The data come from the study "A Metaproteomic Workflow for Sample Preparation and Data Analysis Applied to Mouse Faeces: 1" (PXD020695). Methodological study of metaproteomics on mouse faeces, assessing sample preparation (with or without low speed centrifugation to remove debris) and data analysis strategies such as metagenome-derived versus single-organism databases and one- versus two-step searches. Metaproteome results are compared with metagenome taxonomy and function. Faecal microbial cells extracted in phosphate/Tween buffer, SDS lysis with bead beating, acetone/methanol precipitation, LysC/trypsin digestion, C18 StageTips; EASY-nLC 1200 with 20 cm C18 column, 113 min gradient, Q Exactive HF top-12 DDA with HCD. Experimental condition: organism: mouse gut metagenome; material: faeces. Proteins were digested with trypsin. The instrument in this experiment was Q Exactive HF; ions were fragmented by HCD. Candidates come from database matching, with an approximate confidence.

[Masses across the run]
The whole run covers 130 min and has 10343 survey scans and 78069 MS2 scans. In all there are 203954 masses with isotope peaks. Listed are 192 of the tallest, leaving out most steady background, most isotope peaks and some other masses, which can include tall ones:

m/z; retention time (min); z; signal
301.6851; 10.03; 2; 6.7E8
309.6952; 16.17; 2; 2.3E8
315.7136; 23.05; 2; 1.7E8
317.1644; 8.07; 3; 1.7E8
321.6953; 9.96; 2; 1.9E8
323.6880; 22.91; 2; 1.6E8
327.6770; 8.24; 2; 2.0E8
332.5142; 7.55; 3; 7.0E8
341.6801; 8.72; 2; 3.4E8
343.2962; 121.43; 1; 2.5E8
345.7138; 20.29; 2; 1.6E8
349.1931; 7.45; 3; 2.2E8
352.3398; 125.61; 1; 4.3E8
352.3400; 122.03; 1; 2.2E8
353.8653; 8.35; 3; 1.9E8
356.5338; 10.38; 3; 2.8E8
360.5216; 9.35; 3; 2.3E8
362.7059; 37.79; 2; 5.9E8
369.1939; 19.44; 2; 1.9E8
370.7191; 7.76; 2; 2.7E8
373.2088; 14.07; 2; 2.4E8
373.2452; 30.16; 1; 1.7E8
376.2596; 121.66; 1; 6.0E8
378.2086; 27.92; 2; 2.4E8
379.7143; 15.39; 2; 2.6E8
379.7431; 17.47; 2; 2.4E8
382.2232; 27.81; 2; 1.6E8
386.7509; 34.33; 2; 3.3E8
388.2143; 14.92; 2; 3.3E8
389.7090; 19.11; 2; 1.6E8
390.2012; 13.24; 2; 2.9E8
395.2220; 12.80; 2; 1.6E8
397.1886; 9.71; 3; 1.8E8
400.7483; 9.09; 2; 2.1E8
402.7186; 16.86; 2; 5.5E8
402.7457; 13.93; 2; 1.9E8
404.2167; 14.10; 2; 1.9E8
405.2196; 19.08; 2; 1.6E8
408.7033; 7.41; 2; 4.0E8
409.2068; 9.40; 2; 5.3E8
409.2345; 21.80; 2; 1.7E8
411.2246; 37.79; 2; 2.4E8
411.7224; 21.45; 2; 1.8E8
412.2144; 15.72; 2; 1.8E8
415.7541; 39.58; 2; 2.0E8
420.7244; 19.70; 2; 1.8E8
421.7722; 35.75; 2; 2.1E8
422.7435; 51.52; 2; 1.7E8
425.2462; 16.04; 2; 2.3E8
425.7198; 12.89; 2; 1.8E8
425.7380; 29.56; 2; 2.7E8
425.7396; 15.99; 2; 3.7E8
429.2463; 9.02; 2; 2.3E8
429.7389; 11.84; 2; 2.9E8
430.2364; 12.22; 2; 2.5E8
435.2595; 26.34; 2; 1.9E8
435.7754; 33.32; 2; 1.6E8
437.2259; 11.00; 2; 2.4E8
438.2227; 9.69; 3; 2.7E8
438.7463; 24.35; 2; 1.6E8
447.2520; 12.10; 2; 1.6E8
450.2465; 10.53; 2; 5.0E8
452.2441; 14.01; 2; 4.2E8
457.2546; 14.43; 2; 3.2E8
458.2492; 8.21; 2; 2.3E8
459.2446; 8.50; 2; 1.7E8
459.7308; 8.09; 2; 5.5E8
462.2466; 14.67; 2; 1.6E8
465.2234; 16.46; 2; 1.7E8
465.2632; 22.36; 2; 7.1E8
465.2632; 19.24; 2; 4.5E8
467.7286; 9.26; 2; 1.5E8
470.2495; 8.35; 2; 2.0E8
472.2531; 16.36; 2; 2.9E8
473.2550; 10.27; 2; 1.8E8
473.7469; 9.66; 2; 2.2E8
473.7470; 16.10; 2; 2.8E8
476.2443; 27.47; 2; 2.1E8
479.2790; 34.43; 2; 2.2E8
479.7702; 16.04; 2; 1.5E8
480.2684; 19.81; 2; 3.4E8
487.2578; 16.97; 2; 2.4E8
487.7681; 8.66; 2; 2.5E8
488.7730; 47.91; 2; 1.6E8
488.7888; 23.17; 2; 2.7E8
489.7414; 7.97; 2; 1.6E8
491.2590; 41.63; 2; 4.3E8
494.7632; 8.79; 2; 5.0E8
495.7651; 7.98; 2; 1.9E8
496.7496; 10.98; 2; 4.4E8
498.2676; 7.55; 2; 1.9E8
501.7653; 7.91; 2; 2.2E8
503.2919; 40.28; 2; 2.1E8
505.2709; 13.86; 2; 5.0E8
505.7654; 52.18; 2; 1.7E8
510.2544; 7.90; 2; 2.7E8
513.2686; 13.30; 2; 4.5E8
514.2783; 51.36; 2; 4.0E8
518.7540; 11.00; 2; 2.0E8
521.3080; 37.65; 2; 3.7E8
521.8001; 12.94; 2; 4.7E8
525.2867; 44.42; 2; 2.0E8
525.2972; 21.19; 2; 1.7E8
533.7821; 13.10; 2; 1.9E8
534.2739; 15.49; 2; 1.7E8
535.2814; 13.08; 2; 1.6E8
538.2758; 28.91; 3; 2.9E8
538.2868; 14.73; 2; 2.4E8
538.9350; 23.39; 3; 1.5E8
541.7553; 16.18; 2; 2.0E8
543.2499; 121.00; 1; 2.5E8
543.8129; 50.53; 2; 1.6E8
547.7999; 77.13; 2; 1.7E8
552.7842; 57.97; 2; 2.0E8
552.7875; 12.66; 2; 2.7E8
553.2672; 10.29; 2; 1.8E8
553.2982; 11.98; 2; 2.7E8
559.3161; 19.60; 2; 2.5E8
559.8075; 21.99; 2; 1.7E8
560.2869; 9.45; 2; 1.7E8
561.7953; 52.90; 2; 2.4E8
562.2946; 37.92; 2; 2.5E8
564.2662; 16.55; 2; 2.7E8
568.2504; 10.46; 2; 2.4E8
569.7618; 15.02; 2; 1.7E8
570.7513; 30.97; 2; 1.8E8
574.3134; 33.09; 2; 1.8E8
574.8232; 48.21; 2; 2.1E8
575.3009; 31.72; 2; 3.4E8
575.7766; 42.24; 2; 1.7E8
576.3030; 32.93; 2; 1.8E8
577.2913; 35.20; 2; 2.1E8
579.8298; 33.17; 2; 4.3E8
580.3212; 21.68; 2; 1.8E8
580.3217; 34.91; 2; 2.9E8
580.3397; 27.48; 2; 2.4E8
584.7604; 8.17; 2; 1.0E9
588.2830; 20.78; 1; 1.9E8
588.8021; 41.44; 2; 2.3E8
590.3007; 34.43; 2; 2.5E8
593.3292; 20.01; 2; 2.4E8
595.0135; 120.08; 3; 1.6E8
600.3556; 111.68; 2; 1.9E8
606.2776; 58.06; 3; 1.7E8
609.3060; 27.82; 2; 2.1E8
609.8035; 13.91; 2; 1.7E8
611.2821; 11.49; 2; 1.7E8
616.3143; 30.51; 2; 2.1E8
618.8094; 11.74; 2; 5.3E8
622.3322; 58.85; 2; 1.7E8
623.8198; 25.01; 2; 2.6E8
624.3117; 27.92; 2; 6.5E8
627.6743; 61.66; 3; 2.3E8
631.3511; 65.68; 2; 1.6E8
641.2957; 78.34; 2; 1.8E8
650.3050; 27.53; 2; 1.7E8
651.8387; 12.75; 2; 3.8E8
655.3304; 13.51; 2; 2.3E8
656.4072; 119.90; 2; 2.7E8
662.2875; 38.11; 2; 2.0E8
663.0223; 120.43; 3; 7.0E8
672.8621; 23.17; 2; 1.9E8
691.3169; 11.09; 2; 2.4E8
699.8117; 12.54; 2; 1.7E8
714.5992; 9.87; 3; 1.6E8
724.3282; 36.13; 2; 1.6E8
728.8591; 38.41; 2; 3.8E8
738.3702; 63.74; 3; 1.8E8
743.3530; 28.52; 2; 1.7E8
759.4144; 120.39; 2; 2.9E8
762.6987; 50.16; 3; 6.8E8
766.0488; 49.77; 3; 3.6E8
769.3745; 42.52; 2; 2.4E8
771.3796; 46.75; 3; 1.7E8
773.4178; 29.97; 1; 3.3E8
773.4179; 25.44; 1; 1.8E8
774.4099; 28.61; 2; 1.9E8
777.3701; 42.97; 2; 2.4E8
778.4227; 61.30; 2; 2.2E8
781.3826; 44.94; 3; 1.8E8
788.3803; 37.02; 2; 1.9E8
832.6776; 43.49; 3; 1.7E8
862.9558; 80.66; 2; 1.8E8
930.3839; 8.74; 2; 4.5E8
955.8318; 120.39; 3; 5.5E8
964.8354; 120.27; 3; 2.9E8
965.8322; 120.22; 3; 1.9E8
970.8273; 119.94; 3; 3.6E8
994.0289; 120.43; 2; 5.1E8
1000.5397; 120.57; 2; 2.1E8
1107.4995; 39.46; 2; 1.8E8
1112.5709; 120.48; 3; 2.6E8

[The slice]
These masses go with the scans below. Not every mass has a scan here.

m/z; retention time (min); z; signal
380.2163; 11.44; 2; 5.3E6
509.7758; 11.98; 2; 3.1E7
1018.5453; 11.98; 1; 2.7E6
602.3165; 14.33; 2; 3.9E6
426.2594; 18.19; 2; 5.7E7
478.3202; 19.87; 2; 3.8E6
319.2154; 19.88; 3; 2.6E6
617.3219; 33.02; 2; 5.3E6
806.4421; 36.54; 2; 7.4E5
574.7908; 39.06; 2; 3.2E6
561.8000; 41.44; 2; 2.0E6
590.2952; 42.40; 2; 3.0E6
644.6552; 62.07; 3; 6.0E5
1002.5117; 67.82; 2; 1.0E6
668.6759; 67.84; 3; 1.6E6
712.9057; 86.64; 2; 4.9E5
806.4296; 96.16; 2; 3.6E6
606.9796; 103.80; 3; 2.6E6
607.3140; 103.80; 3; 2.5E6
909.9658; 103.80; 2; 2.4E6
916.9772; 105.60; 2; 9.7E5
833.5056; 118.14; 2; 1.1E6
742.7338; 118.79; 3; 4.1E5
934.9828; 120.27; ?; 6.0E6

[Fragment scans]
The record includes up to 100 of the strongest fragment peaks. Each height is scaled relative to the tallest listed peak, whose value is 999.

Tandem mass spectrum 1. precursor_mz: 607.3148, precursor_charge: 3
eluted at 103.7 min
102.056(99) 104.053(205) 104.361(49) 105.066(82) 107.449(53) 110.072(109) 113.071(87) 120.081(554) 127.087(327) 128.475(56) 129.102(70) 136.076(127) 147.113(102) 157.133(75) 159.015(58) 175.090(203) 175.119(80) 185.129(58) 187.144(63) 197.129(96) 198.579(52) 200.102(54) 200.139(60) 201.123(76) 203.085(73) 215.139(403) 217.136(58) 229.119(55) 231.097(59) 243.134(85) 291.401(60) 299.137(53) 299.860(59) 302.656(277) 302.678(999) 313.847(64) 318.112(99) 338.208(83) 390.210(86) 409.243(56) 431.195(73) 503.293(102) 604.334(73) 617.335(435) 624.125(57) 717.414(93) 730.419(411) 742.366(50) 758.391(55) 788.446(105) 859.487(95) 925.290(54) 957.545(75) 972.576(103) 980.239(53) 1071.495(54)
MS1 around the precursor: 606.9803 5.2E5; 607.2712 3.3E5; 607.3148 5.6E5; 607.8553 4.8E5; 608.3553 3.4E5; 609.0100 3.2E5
Best candidate: AMDIMQTANILNINTR isolated at M+1
Match confidence: 0.99
Peak identities: y1 at 175.119, y3 at 390.210, y4 at 503.293, y5 at 617.335, y6 at 730.419, y8 at 957.545, b2 at 203.085, b3 at 318.112, b4 at 431.195, b10-H2O at 1071.495, a2 at 175.090, immonium M at 104.053

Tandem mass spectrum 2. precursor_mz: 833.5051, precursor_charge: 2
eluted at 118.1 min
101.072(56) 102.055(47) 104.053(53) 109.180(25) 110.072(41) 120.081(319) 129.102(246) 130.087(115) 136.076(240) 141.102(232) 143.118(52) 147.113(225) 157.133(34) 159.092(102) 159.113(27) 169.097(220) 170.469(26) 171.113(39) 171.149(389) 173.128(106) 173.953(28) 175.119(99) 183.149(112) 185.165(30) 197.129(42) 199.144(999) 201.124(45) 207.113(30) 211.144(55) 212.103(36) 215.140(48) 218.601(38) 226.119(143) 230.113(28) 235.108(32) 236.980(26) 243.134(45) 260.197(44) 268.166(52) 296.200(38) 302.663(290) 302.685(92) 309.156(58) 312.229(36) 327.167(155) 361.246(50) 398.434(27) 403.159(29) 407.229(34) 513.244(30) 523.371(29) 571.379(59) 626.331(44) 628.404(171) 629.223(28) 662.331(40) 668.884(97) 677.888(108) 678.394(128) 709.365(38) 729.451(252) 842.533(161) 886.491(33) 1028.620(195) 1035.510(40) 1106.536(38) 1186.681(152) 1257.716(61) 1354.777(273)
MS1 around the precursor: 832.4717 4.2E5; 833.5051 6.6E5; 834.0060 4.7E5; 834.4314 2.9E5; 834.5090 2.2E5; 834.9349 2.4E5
Best candidate: VVIPAGTWLTGPITLK
Match confidence: 0.99
Peak identities: y1 at 147.113, y2 at 260.197, y3 at 361.246, y5 at 571.379, y6 at 628.404, y7 at 729.451, y8 at 842.533, y9 at 1028.620, y11 at 1186.681, y12 at 1257.716, y13 at 1354.777, y13 2+ at 677.888, b2 at 199.144, b3 at 312.229, y1-H2O at 129.102, y1-NH3 at 130.087, y13-H2O 2+ at 668.884, a2 at 171.149, int. PA-CO at 141.102, int. PA at 169.097, int. IP-CO at 183.149, int. LT-H2O at 197.129, int. IP at 211.144, int. AGT-H2O at 212.103, int. LT at 215.140, int. PAG at 226.119, int. AGT at 230.113, int. GPI at 268.166, int. PAGT at 327.167, int. PAGTW at 513.244, int. PAGTWL at 626.331, immonium W at 159.092, y13 2+ isotope at 678.394

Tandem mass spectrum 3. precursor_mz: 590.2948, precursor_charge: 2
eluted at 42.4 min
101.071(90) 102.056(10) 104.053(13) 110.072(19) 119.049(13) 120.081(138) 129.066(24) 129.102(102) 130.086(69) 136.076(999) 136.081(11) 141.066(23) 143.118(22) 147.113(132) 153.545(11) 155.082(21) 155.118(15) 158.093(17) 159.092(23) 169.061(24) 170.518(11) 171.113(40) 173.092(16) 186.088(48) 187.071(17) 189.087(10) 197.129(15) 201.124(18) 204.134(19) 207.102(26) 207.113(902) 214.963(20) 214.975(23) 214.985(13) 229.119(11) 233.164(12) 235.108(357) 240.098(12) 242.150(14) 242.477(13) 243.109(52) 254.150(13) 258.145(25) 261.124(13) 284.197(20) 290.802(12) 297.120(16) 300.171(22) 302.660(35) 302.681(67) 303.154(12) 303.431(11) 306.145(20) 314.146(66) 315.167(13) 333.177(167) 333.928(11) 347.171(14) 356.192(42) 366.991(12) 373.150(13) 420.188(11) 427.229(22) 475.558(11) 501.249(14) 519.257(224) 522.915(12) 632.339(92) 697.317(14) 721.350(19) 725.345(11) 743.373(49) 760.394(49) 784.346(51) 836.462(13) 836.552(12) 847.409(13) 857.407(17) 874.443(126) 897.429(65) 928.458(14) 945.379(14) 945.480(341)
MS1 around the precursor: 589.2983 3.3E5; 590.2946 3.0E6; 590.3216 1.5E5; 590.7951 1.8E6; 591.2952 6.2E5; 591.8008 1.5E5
Best candidate: unassigned

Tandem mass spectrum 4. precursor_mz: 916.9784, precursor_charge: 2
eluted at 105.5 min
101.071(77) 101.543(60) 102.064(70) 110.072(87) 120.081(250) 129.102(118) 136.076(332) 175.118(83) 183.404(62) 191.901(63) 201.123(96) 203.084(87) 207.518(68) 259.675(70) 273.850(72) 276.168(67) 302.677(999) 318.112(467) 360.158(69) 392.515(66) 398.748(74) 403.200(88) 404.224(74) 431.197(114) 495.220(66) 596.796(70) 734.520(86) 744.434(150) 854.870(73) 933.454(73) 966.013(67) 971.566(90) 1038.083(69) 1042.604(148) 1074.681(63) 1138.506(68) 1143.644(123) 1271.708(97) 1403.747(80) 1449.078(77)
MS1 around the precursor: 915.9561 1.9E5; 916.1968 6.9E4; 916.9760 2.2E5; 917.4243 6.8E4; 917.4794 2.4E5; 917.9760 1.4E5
Best candidate: unidentified

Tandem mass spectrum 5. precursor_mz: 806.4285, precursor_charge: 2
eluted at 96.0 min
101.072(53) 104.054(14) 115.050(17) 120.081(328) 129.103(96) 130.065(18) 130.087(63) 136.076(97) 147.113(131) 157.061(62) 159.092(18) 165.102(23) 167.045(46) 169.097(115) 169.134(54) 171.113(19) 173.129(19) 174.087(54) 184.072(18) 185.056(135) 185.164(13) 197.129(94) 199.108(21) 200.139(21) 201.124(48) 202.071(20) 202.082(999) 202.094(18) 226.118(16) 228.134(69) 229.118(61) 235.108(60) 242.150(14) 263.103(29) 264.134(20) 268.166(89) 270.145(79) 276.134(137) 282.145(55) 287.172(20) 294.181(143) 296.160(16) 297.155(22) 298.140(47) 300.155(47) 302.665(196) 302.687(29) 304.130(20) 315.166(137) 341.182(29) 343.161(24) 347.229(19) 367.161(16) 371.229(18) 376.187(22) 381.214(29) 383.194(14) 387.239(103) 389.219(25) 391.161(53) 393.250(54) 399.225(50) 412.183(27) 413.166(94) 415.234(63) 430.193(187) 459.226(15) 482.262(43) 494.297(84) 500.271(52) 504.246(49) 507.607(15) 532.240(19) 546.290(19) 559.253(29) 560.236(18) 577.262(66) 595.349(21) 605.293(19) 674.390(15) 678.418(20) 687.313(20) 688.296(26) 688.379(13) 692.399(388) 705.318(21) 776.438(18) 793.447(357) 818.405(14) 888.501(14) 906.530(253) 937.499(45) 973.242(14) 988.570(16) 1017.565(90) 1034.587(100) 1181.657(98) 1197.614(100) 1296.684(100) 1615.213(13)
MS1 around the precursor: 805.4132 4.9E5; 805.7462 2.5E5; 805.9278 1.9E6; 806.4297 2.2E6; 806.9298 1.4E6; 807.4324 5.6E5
Best candidate: SNLDFQITPTTVFK isolated at M+1
Match confidence: 0.99
Peak identities: y1 at 147.113, y2 at 294.181, y3 at 393.250, y4 at 494.297, y5 at 595.349, y6 at 692.399, y7 at 793.447, y8 at 906.530, y9 at 1034.587, y10 at 1181.657, y11 at 1296.684, b2 at 202.082, b3 at 315.166, b4 at 430.193, b5 at 577.262, b6 at 705.318, b7 at 818.405, y1-H2O at 129.103, y1-NH3 at 130.087, y6-H2O at 674.390, y9-NH3 at 1017.565, b2-H2O at 184.072, b2-NH3 at 185.056, b3-H2O at 297.155, b3-NH3 at 298.140, b4-H2O at 412.183, b4-NH3 at 413.166, b5-H2O at 559.253, b5-NH3 at 560.236, b6-H2O at 687.313, b6-NH3 at 688.296, a2 at 174.087, a3 at 287.172, int. TP-CO at 171.113, int. TV-CO at 173.129, int. TP at 199.108, int. NL-CO at 200.139, int. TV at 201.124, int. NL at 228.134, int. LD at 229.118, int. DF-CO at 235.108, int. QI at 242.150, int. DF at 263.103, int. FQ at 276.134, int. TPT-H2O at 282.145, int. TPT at 300.155, int. NLD at 343.161, int. LDF at 376.187, int. FQI at 389.219, int. DFQ at 391.161, int. PTTV at 399.225, int. LDFQ at 504.246, int. PTTVF at 546.290, immonium Q at 101.072, immonium F at 120.081

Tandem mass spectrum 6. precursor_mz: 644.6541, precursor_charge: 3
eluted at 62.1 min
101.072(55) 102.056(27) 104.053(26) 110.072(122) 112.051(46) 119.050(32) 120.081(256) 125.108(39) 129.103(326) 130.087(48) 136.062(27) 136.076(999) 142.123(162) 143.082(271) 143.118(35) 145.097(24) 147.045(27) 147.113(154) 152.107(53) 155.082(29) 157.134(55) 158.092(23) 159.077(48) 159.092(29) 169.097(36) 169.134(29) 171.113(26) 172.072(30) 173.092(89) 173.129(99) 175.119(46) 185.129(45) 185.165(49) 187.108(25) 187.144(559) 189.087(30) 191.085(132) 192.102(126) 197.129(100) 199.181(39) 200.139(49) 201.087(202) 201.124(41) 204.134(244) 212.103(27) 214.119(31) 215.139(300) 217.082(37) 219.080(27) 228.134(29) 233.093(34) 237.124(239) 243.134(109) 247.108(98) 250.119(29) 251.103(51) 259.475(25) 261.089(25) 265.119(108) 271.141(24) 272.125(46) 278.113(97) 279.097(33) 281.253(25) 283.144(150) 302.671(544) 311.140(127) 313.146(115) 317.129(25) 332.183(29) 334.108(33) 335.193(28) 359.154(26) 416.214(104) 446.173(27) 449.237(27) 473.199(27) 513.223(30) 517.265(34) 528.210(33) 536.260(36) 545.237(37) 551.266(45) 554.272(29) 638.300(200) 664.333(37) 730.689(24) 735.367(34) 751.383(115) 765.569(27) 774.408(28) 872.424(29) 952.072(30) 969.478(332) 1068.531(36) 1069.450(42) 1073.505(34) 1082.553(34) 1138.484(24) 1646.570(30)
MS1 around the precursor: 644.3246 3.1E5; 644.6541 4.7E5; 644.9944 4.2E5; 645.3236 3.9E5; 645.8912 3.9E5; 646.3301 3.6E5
Best candidate: LTYNSAAEIPHAFTPDGK
Match confidence: 0.98
Peak identities: y1 at 147.113, y2 at 204.134, y4 at 416.214, y5 at 517.265, y6 at 664.333, y7 at 735.367, y8 at 872.424, y9 at 969.478, y10 at 1082.553, b2 at 215.139, y1-H2O at 129.103, y1-NH3 at 130.087, y2-NH3 at 187.108, b2-H2O at 197.129, a2 at 187.144, int. AAE at 272.125, int. SAAE at 359.154, int. PHAFT at 554.272, immonium E at 102.056, immonium H at 110.072, immonium F at 120.081, immonium Y at 136.076

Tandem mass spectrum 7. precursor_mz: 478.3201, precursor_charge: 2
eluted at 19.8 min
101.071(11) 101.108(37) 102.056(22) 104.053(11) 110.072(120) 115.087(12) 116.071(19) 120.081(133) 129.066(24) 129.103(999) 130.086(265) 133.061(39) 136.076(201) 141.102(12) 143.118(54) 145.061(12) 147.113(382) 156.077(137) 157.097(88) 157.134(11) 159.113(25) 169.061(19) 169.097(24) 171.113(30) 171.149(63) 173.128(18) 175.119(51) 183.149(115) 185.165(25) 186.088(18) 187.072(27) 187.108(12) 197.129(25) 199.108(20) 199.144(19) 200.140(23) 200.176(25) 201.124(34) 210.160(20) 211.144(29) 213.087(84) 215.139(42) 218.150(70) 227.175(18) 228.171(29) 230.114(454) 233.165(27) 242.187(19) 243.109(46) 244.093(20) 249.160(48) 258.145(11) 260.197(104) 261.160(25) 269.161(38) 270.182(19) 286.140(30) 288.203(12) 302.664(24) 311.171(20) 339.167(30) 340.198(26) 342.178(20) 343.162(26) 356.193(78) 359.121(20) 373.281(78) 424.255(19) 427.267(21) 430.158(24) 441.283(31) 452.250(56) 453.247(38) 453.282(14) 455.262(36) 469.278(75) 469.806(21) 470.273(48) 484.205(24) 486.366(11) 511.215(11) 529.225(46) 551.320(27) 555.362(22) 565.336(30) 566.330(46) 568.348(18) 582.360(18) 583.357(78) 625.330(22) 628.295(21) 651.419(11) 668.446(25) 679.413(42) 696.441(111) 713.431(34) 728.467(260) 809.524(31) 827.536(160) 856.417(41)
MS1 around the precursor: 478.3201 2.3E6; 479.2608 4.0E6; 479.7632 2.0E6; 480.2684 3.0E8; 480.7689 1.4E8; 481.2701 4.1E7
Best candidate: KVGNAILIK
Match confidence: 0.99
Peak identities: y1 at 147.113, y2 at 260.197, y3 at 373.281, y4 at 486.366, y7 at 728.467, y8 at 827.536, b2 at 228.171, b5 at 470.273, b6 at 583.357, b7 at 696.441, b8 at 809.524, y1-H2O at 129.103, y1-NH3 at 130.086, y2-H2O at 242.187, b2-H2O at 210.160, b2-NH3 at 211.144, b5-NH3 at 453.247, b6-NH3 at 566.330, b7-NH3 at 679.413, a1 at 101.108, a2 at 200.176, a6 at 555.362, a7 at 668.446, precursor-NH3 2+ at 469.806, int. GNA at 243.109, int. VGNA at 342.178, int. GNAI at 356.193

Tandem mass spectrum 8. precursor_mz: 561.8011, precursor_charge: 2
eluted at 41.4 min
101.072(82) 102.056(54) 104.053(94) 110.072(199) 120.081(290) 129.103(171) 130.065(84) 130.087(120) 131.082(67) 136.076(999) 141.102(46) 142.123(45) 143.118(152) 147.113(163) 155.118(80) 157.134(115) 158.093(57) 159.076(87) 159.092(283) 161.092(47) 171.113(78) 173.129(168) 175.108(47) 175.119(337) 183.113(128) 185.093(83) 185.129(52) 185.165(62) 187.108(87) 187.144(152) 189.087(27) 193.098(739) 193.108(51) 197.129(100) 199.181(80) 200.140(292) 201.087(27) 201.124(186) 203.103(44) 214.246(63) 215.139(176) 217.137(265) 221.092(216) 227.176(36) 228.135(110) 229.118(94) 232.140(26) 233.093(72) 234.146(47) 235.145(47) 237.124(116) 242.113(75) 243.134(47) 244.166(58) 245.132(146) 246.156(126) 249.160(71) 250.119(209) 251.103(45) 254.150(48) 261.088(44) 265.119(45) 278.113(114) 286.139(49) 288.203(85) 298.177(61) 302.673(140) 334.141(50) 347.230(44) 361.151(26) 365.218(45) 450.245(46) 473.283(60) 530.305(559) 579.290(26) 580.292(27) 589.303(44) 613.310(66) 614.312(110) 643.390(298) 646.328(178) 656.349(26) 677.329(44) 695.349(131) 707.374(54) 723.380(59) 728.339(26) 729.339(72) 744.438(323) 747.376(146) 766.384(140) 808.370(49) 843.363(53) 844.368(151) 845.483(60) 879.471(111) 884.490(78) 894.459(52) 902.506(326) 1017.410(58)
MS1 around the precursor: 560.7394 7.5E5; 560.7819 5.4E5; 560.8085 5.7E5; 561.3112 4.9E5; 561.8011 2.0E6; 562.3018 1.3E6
Best candidate: GYGTTLGNALR
Match confidence: 0.99
Peak identities: y1 at 175.119, y2 at 288.203, y4 at 473.283, y5 at 530.305, y6 at 643.390, y7 at 744.438, y8 at 845.483, y9 at 902.506, b2 at 221.092, b3 at 278.113, y1-NH3 at 158.093, y9-H2O at 884.490, b4-H2O at 361.151, a2 at 193.098, a3 at 250.119, immonium Y at 136.076

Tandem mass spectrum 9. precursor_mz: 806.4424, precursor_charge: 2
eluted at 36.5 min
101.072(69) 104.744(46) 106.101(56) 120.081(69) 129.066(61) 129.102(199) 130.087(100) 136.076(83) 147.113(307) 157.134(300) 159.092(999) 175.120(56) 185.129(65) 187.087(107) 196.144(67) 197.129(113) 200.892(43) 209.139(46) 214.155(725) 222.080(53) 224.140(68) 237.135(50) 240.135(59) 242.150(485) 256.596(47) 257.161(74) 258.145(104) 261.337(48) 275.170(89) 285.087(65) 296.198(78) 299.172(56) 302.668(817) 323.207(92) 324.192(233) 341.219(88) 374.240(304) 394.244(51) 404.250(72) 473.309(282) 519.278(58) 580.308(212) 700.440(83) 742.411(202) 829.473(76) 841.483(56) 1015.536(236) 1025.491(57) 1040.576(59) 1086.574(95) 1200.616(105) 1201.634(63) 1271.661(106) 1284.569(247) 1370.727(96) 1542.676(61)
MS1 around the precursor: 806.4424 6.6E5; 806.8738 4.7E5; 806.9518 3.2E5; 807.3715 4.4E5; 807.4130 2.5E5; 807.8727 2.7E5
Best candidate: QIVANAGEEGAVVVQK
Match confidence: 0.99
Peak identities: y1 at 147.113, y2 at 275.170, y3 at 374.240, y4 at 473.309, y7 at 700.440, y8 at 829.473, y10 at 1015.536, y11 at 1086.574, y12 at 1200.616, y13 at 1271.661, y14 at 1370.727, y15 2+ at 742.411, b2 at 242.150, b3 at 341.219, y1-H2O at 129.102, y1-NH3 at 130.087, y2-H2O at 257.161, y2-NH3 at 258.145, b2-H2O at 224.140, b3-H2O at 323.207, b3-NH3 at 324.192, b4-H2O at 394.244, b6-NH3 at 580.308, a1 at 101.072, a2 at 214.155, int. AG at 129.066

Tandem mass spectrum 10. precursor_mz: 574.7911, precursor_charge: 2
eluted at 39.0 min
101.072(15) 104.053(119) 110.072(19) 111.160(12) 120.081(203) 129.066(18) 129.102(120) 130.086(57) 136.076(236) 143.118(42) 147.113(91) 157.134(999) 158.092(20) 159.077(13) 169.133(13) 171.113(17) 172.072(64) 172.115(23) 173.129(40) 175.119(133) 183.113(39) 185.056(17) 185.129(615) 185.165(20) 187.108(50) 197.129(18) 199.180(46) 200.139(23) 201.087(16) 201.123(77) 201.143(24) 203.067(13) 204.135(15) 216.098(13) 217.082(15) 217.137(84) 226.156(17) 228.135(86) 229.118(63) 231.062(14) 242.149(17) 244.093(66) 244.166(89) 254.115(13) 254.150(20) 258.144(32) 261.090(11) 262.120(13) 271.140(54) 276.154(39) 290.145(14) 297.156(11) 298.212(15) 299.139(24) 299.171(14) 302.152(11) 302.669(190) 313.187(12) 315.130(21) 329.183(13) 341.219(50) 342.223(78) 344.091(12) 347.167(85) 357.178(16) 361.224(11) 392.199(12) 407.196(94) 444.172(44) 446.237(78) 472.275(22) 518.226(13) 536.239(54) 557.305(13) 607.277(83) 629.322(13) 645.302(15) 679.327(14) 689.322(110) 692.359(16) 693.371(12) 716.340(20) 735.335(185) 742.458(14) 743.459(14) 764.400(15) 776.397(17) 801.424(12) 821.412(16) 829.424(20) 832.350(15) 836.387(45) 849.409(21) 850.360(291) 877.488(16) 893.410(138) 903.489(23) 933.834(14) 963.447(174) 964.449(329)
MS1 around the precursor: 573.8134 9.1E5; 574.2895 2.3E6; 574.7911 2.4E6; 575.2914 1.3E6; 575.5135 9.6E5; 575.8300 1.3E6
Best candidate: ALIDGAAEMEK isolated at M+1
Match confidence: 0.99
Peak identities: y1 at 147.113, y2 at 276.154, y3 at 407.196, y4 at 536.239, y5 at 607.277, y7 at 735.335, y8 at 850.360, y9 at 963.447, b2 at 185.129, b3 at 298.212, y1-H2O at 129.102, y1-NH3 at 130.086, y2-H2O at 258.144, y4-H2O at 518.226, y8-H2O at 832.350, a2 at 157.134, int. GA-CO at 101.072, int. GA at 129.066, int. AE at 201.087, int. ID-CO at 201.123, int. ID at 229.118, int. DGA at 244.093, int. EM at 261.090, int. DGAA at 315.130, int. IDGA at 357.178, immonium M at 104.053, y9 isotope at 964.449

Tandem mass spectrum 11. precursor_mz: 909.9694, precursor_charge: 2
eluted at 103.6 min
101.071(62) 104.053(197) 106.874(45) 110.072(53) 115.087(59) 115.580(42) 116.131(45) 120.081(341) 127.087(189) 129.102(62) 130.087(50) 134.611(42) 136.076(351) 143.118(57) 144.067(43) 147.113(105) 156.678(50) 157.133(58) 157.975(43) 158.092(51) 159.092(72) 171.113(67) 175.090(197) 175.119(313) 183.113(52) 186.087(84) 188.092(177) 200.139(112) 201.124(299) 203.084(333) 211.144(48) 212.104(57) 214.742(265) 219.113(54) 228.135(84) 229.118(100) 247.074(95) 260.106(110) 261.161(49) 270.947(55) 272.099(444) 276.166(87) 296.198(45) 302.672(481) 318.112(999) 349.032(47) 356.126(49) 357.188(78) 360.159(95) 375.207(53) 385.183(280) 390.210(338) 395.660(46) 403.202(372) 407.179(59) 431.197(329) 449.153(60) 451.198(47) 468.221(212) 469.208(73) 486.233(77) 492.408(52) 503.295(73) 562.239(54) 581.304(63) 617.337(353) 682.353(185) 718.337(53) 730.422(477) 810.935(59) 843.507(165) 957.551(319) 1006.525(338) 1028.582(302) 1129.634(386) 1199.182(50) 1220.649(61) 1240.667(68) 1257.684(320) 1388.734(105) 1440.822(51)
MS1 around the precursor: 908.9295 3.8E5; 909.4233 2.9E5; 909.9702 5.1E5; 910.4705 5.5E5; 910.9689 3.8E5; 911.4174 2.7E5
Best candidate: AMDIMQTANILNINTR
Match confidence: 0.99
Peak identities: y1 at 175.119, y2 at 276.166, y3 at 390.210, y4 at 503.295, y5 at 617.337, y6 at 730.422, y7 at 843.507, y8 at 957.551, y9 at 1028.582, y10 at 1129.634, y11 at 1257.684, y12 at 1388.734, b2 at 203.084, b3 at 318.112, b4 at 431.197, b5 at 562.239, y1-NH3 at 158.092, y11-NH3 at 1240.667, a2 at 175.090, a4 at 403.202, int. AN at 186.087, int. NI-CO at 200.139, int. DI-CO at 201.124, int. NI at 228.135, int. DI at 229.118, int. MD at 247.074, int. MQ at 260.106, int. MDI at 360.159, immonium Q at 101.071, immonium M at 104.053

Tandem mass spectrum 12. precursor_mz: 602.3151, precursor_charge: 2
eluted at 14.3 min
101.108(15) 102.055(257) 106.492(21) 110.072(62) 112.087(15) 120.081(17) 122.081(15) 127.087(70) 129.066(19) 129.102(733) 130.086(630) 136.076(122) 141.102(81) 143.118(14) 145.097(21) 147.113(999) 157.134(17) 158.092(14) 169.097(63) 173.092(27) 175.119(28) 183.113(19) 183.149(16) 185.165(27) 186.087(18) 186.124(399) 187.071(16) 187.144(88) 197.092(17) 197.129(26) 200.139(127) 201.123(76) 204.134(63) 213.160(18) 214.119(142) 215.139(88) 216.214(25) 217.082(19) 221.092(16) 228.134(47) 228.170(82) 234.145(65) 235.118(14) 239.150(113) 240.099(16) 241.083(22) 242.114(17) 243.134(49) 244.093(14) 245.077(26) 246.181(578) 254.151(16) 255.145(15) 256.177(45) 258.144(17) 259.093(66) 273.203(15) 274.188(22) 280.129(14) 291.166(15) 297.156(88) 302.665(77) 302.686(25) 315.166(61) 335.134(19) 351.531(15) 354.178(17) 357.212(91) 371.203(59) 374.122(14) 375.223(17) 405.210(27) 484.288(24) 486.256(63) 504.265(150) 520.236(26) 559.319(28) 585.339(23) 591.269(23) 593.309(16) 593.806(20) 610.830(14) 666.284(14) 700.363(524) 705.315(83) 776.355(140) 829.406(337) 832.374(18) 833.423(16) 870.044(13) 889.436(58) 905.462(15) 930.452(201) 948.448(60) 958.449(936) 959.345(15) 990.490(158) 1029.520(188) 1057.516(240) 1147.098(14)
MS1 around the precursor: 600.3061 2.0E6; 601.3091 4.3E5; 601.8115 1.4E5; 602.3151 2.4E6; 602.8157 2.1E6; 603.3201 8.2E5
Best candidate: no peptide assigned

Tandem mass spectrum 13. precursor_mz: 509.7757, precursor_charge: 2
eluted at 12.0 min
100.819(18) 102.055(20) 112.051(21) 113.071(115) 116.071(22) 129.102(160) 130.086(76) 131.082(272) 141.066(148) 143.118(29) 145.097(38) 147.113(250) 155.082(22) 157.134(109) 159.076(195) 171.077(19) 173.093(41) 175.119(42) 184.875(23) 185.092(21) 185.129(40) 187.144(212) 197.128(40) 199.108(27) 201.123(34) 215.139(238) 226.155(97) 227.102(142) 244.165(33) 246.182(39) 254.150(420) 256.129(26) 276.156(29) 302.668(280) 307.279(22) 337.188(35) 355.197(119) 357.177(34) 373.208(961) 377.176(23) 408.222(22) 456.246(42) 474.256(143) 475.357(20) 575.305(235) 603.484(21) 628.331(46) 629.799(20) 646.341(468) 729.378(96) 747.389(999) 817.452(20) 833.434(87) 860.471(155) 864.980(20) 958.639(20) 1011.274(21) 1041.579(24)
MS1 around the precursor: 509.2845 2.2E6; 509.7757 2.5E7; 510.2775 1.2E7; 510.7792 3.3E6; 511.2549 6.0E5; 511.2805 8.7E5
Best candidate: GTITATTPEK
Match confidence: 0.99
Peak identities: y1 at 147.113, y2 at 276.156, y4 at 474.256, y5 at 575.305, y7 at 747.389, y8 at 860.471, b2 at 159.076, b4 at 373.208, b7 at 646.341, y1-H2O at 129.102, y1-NH3 at 130.086, y4-H2O at 456.246, y7-H2O at 729.378, b2-H2O at 141.066, b3-H2O at 254.150, b4-H2O at 355.197, b7-H2O at 628.331, a2 at 131.082, a3 at 244.165, int. TA-CO at 145.097, int. TA-H2O at 155.082, int. TA at 173.093, int. TI-CO at 187.144, int. TI-H2O at 197.128, int. TP at 199.108, int. TI at 215.139, int. PE at 227.102, immonium E at 102.055

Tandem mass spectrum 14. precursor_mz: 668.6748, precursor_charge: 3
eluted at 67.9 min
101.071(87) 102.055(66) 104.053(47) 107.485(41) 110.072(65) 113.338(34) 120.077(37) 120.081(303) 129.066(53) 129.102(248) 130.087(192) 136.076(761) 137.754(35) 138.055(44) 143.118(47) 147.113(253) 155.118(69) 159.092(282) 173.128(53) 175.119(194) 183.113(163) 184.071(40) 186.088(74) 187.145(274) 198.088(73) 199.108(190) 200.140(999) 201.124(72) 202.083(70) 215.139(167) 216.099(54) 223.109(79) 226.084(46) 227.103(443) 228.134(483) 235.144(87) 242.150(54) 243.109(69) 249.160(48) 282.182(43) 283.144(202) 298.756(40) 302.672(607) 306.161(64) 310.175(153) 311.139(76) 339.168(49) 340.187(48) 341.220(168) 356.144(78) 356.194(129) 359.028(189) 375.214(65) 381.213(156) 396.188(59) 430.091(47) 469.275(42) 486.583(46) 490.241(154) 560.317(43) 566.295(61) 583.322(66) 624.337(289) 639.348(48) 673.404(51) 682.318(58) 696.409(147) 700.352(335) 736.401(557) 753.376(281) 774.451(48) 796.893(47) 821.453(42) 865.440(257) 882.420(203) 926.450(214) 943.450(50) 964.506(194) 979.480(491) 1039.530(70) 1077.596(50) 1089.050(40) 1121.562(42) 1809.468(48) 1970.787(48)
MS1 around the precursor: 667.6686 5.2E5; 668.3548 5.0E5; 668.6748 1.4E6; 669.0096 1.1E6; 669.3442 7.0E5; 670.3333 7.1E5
Best candidate: NLIQNLGASNPEEGSVAYK
Match confidence: 0.99
Peak identities: y1 at 147.113, y2 at 310.175, y3 at 381.213, y6 at 624.337, y7 at 753.376, y8 at 882.420, y9 at 979.480, y9 2+ at 490.241, b2 at 228.134, b3 at 341.220, b4 at 469.275, b5 at 583.322, b6 at 696.409, y1-H2O at 129.102, y1-NH3 at 130.087, b5-NH3 at 566.295, b7-NH3 at 736.401, a2 at 200.140, int. GA at 129.066, int. SN-H2O at 184.071, int. GAS-H2O at 198.088, int. PE-CO at 199.108, int. SN at 202.083, int. GAS at 216.099, int. PE at 227.103, int. IQ at 242.150, int. QN at 243.109, int. PEE at 356.144, int. IQN at 356.194, immonium Q at 101.071, immonium E at 102.055, immonium Y at 136.076

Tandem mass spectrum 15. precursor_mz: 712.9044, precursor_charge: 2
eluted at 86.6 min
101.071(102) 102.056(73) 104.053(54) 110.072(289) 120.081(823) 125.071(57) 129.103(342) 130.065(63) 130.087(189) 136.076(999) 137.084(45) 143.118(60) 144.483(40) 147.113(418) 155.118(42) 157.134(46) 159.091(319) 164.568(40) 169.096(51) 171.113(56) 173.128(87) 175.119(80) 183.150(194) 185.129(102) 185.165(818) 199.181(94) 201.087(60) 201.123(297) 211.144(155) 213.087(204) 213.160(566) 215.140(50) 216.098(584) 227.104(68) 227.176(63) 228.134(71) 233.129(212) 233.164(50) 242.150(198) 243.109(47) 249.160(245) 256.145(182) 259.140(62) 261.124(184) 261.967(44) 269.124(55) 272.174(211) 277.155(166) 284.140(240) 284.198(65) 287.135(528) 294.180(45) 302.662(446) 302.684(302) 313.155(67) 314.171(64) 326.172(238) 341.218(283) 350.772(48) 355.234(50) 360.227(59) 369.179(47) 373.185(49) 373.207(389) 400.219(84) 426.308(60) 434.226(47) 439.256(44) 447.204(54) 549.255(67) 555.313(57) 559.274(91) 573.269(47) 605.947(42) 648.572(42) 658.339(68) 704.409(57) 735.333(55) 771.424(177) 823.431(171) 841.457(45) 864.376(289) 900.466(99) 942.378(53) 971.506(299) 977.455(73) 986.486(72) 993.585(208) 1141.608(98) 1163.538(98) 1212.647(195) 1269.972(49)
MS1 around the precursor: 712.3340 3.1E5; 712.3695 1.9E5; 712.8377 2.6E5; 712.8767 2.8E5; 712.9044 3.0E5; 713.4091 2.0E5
Best candidate: VLAGIAELVGEPEK
Match confidence: 0.99
Peak identities: y1 at 147.113, y3 at 373.207, y5 at 559.274, y6 at 658.339, y7 at 771.424, y8 at 900.466, y9 at 971.506, y11 at 1141.608, y12 at 1212.647, b2 at 213.160, b3 at 284.198, b4 at 341.218, y1-H2O at 129.103, y1-NH3 at 130.087, a2 at 185.165, int. LAG at 242.150, int. IAE at 314.171, int. LAGI at 355.234, immonium E at 102.056

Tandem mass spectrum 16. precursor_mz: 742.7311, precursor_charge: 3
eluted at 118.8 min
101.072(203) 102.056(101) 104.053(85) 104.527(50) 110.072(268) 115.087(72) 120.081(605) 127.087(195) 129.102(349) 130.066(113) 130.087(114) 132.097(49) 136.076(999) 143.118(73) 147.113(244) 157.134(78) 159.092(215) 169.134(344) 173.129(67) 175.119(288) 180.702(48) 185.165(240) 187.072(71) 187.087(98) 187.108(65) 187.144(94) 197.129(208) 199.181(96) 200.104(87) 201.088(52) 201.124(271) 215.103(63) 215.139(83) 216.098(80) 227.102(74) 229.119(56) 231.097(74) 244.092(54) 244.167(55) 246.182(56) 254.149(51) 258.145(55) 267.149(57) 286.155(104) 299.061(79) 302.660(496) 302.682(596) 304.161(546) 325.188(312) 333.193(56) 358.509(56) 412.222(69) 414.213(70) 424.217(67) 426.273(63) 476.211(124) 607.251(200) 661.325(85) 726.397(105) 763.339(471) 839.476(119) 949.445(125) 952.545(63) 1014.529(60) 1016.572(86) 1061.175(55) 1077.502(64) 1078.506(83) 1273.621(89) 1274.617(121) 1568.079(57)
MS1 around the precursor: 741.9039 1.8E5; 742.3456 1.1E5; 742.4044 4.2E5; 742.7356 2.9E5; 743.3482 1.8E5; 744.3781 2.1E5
Best candidate: VWQAGAILLPVQSVGVMGDER isolated at M+1
Match confidence: 0.99
Peak identities: y1 at 175.119, y2 at 304.161, y4 at 476.211, y5 at 607.251, y7 at 763.339, y9 at 949.445, y10 at 1077.502, y12 at 1273.621, b2 at 286.155, b3 at 414.213, b7 at 726.397, b8 at 839.476, int. AGA at 200.104, int. PVQ at 325.188, int. PVQS at 412.222, immonium Q at 101.072, immonium E at 102.056, immonium M at 104.053, immonium W at 159.092, y10 isotope at 1078.506, y12 isotope at 1274.617

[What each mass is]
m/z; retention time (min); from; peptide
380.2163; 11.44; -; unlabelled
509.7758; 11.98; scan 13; GTITATTPEK
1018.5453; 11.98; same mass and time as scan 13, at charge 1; GTITATTPEK
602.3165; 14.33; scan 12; unlabelled
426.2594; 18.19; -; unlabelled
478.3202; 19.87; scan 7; KVGNAILIK
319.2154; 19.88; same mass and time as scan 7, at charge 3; KVGNAILIK
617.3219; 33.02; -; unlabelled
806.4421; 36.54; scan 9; QIVANAGEEGAVVVQK
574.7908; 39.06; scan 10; ALIDGAAEMEK isolated at M+1
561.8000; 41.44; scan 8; GYGTTLGNALR
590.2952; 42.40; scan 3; unlabelled
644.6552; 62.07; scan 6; LTYNSAAEIPHAFTPDGK
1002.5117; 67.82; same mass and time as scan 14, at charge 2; NLIQNLGASNPEEGSVAYK
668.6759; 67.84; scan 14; NLIQNLGASNPEEGSVAYK
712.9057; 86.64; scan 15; VLAGIAELVGEPEK
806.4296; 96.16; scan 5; SNLDFQITPTTVFK isolated at M+1
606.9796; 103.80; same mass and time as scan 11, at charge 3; AMDIMQTANILNINTR
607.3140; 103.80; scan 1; AMDIMQTANILNINTR isolated at M+1
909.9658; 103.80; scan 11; AMDIMQTANILNINTR
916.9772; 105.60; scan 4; unlabelled
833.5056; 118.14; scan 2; VVIPAGTWLTGPITLK
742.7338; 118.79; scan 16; VWQAGAILLPVQSVGVMGDER isolated at M+1
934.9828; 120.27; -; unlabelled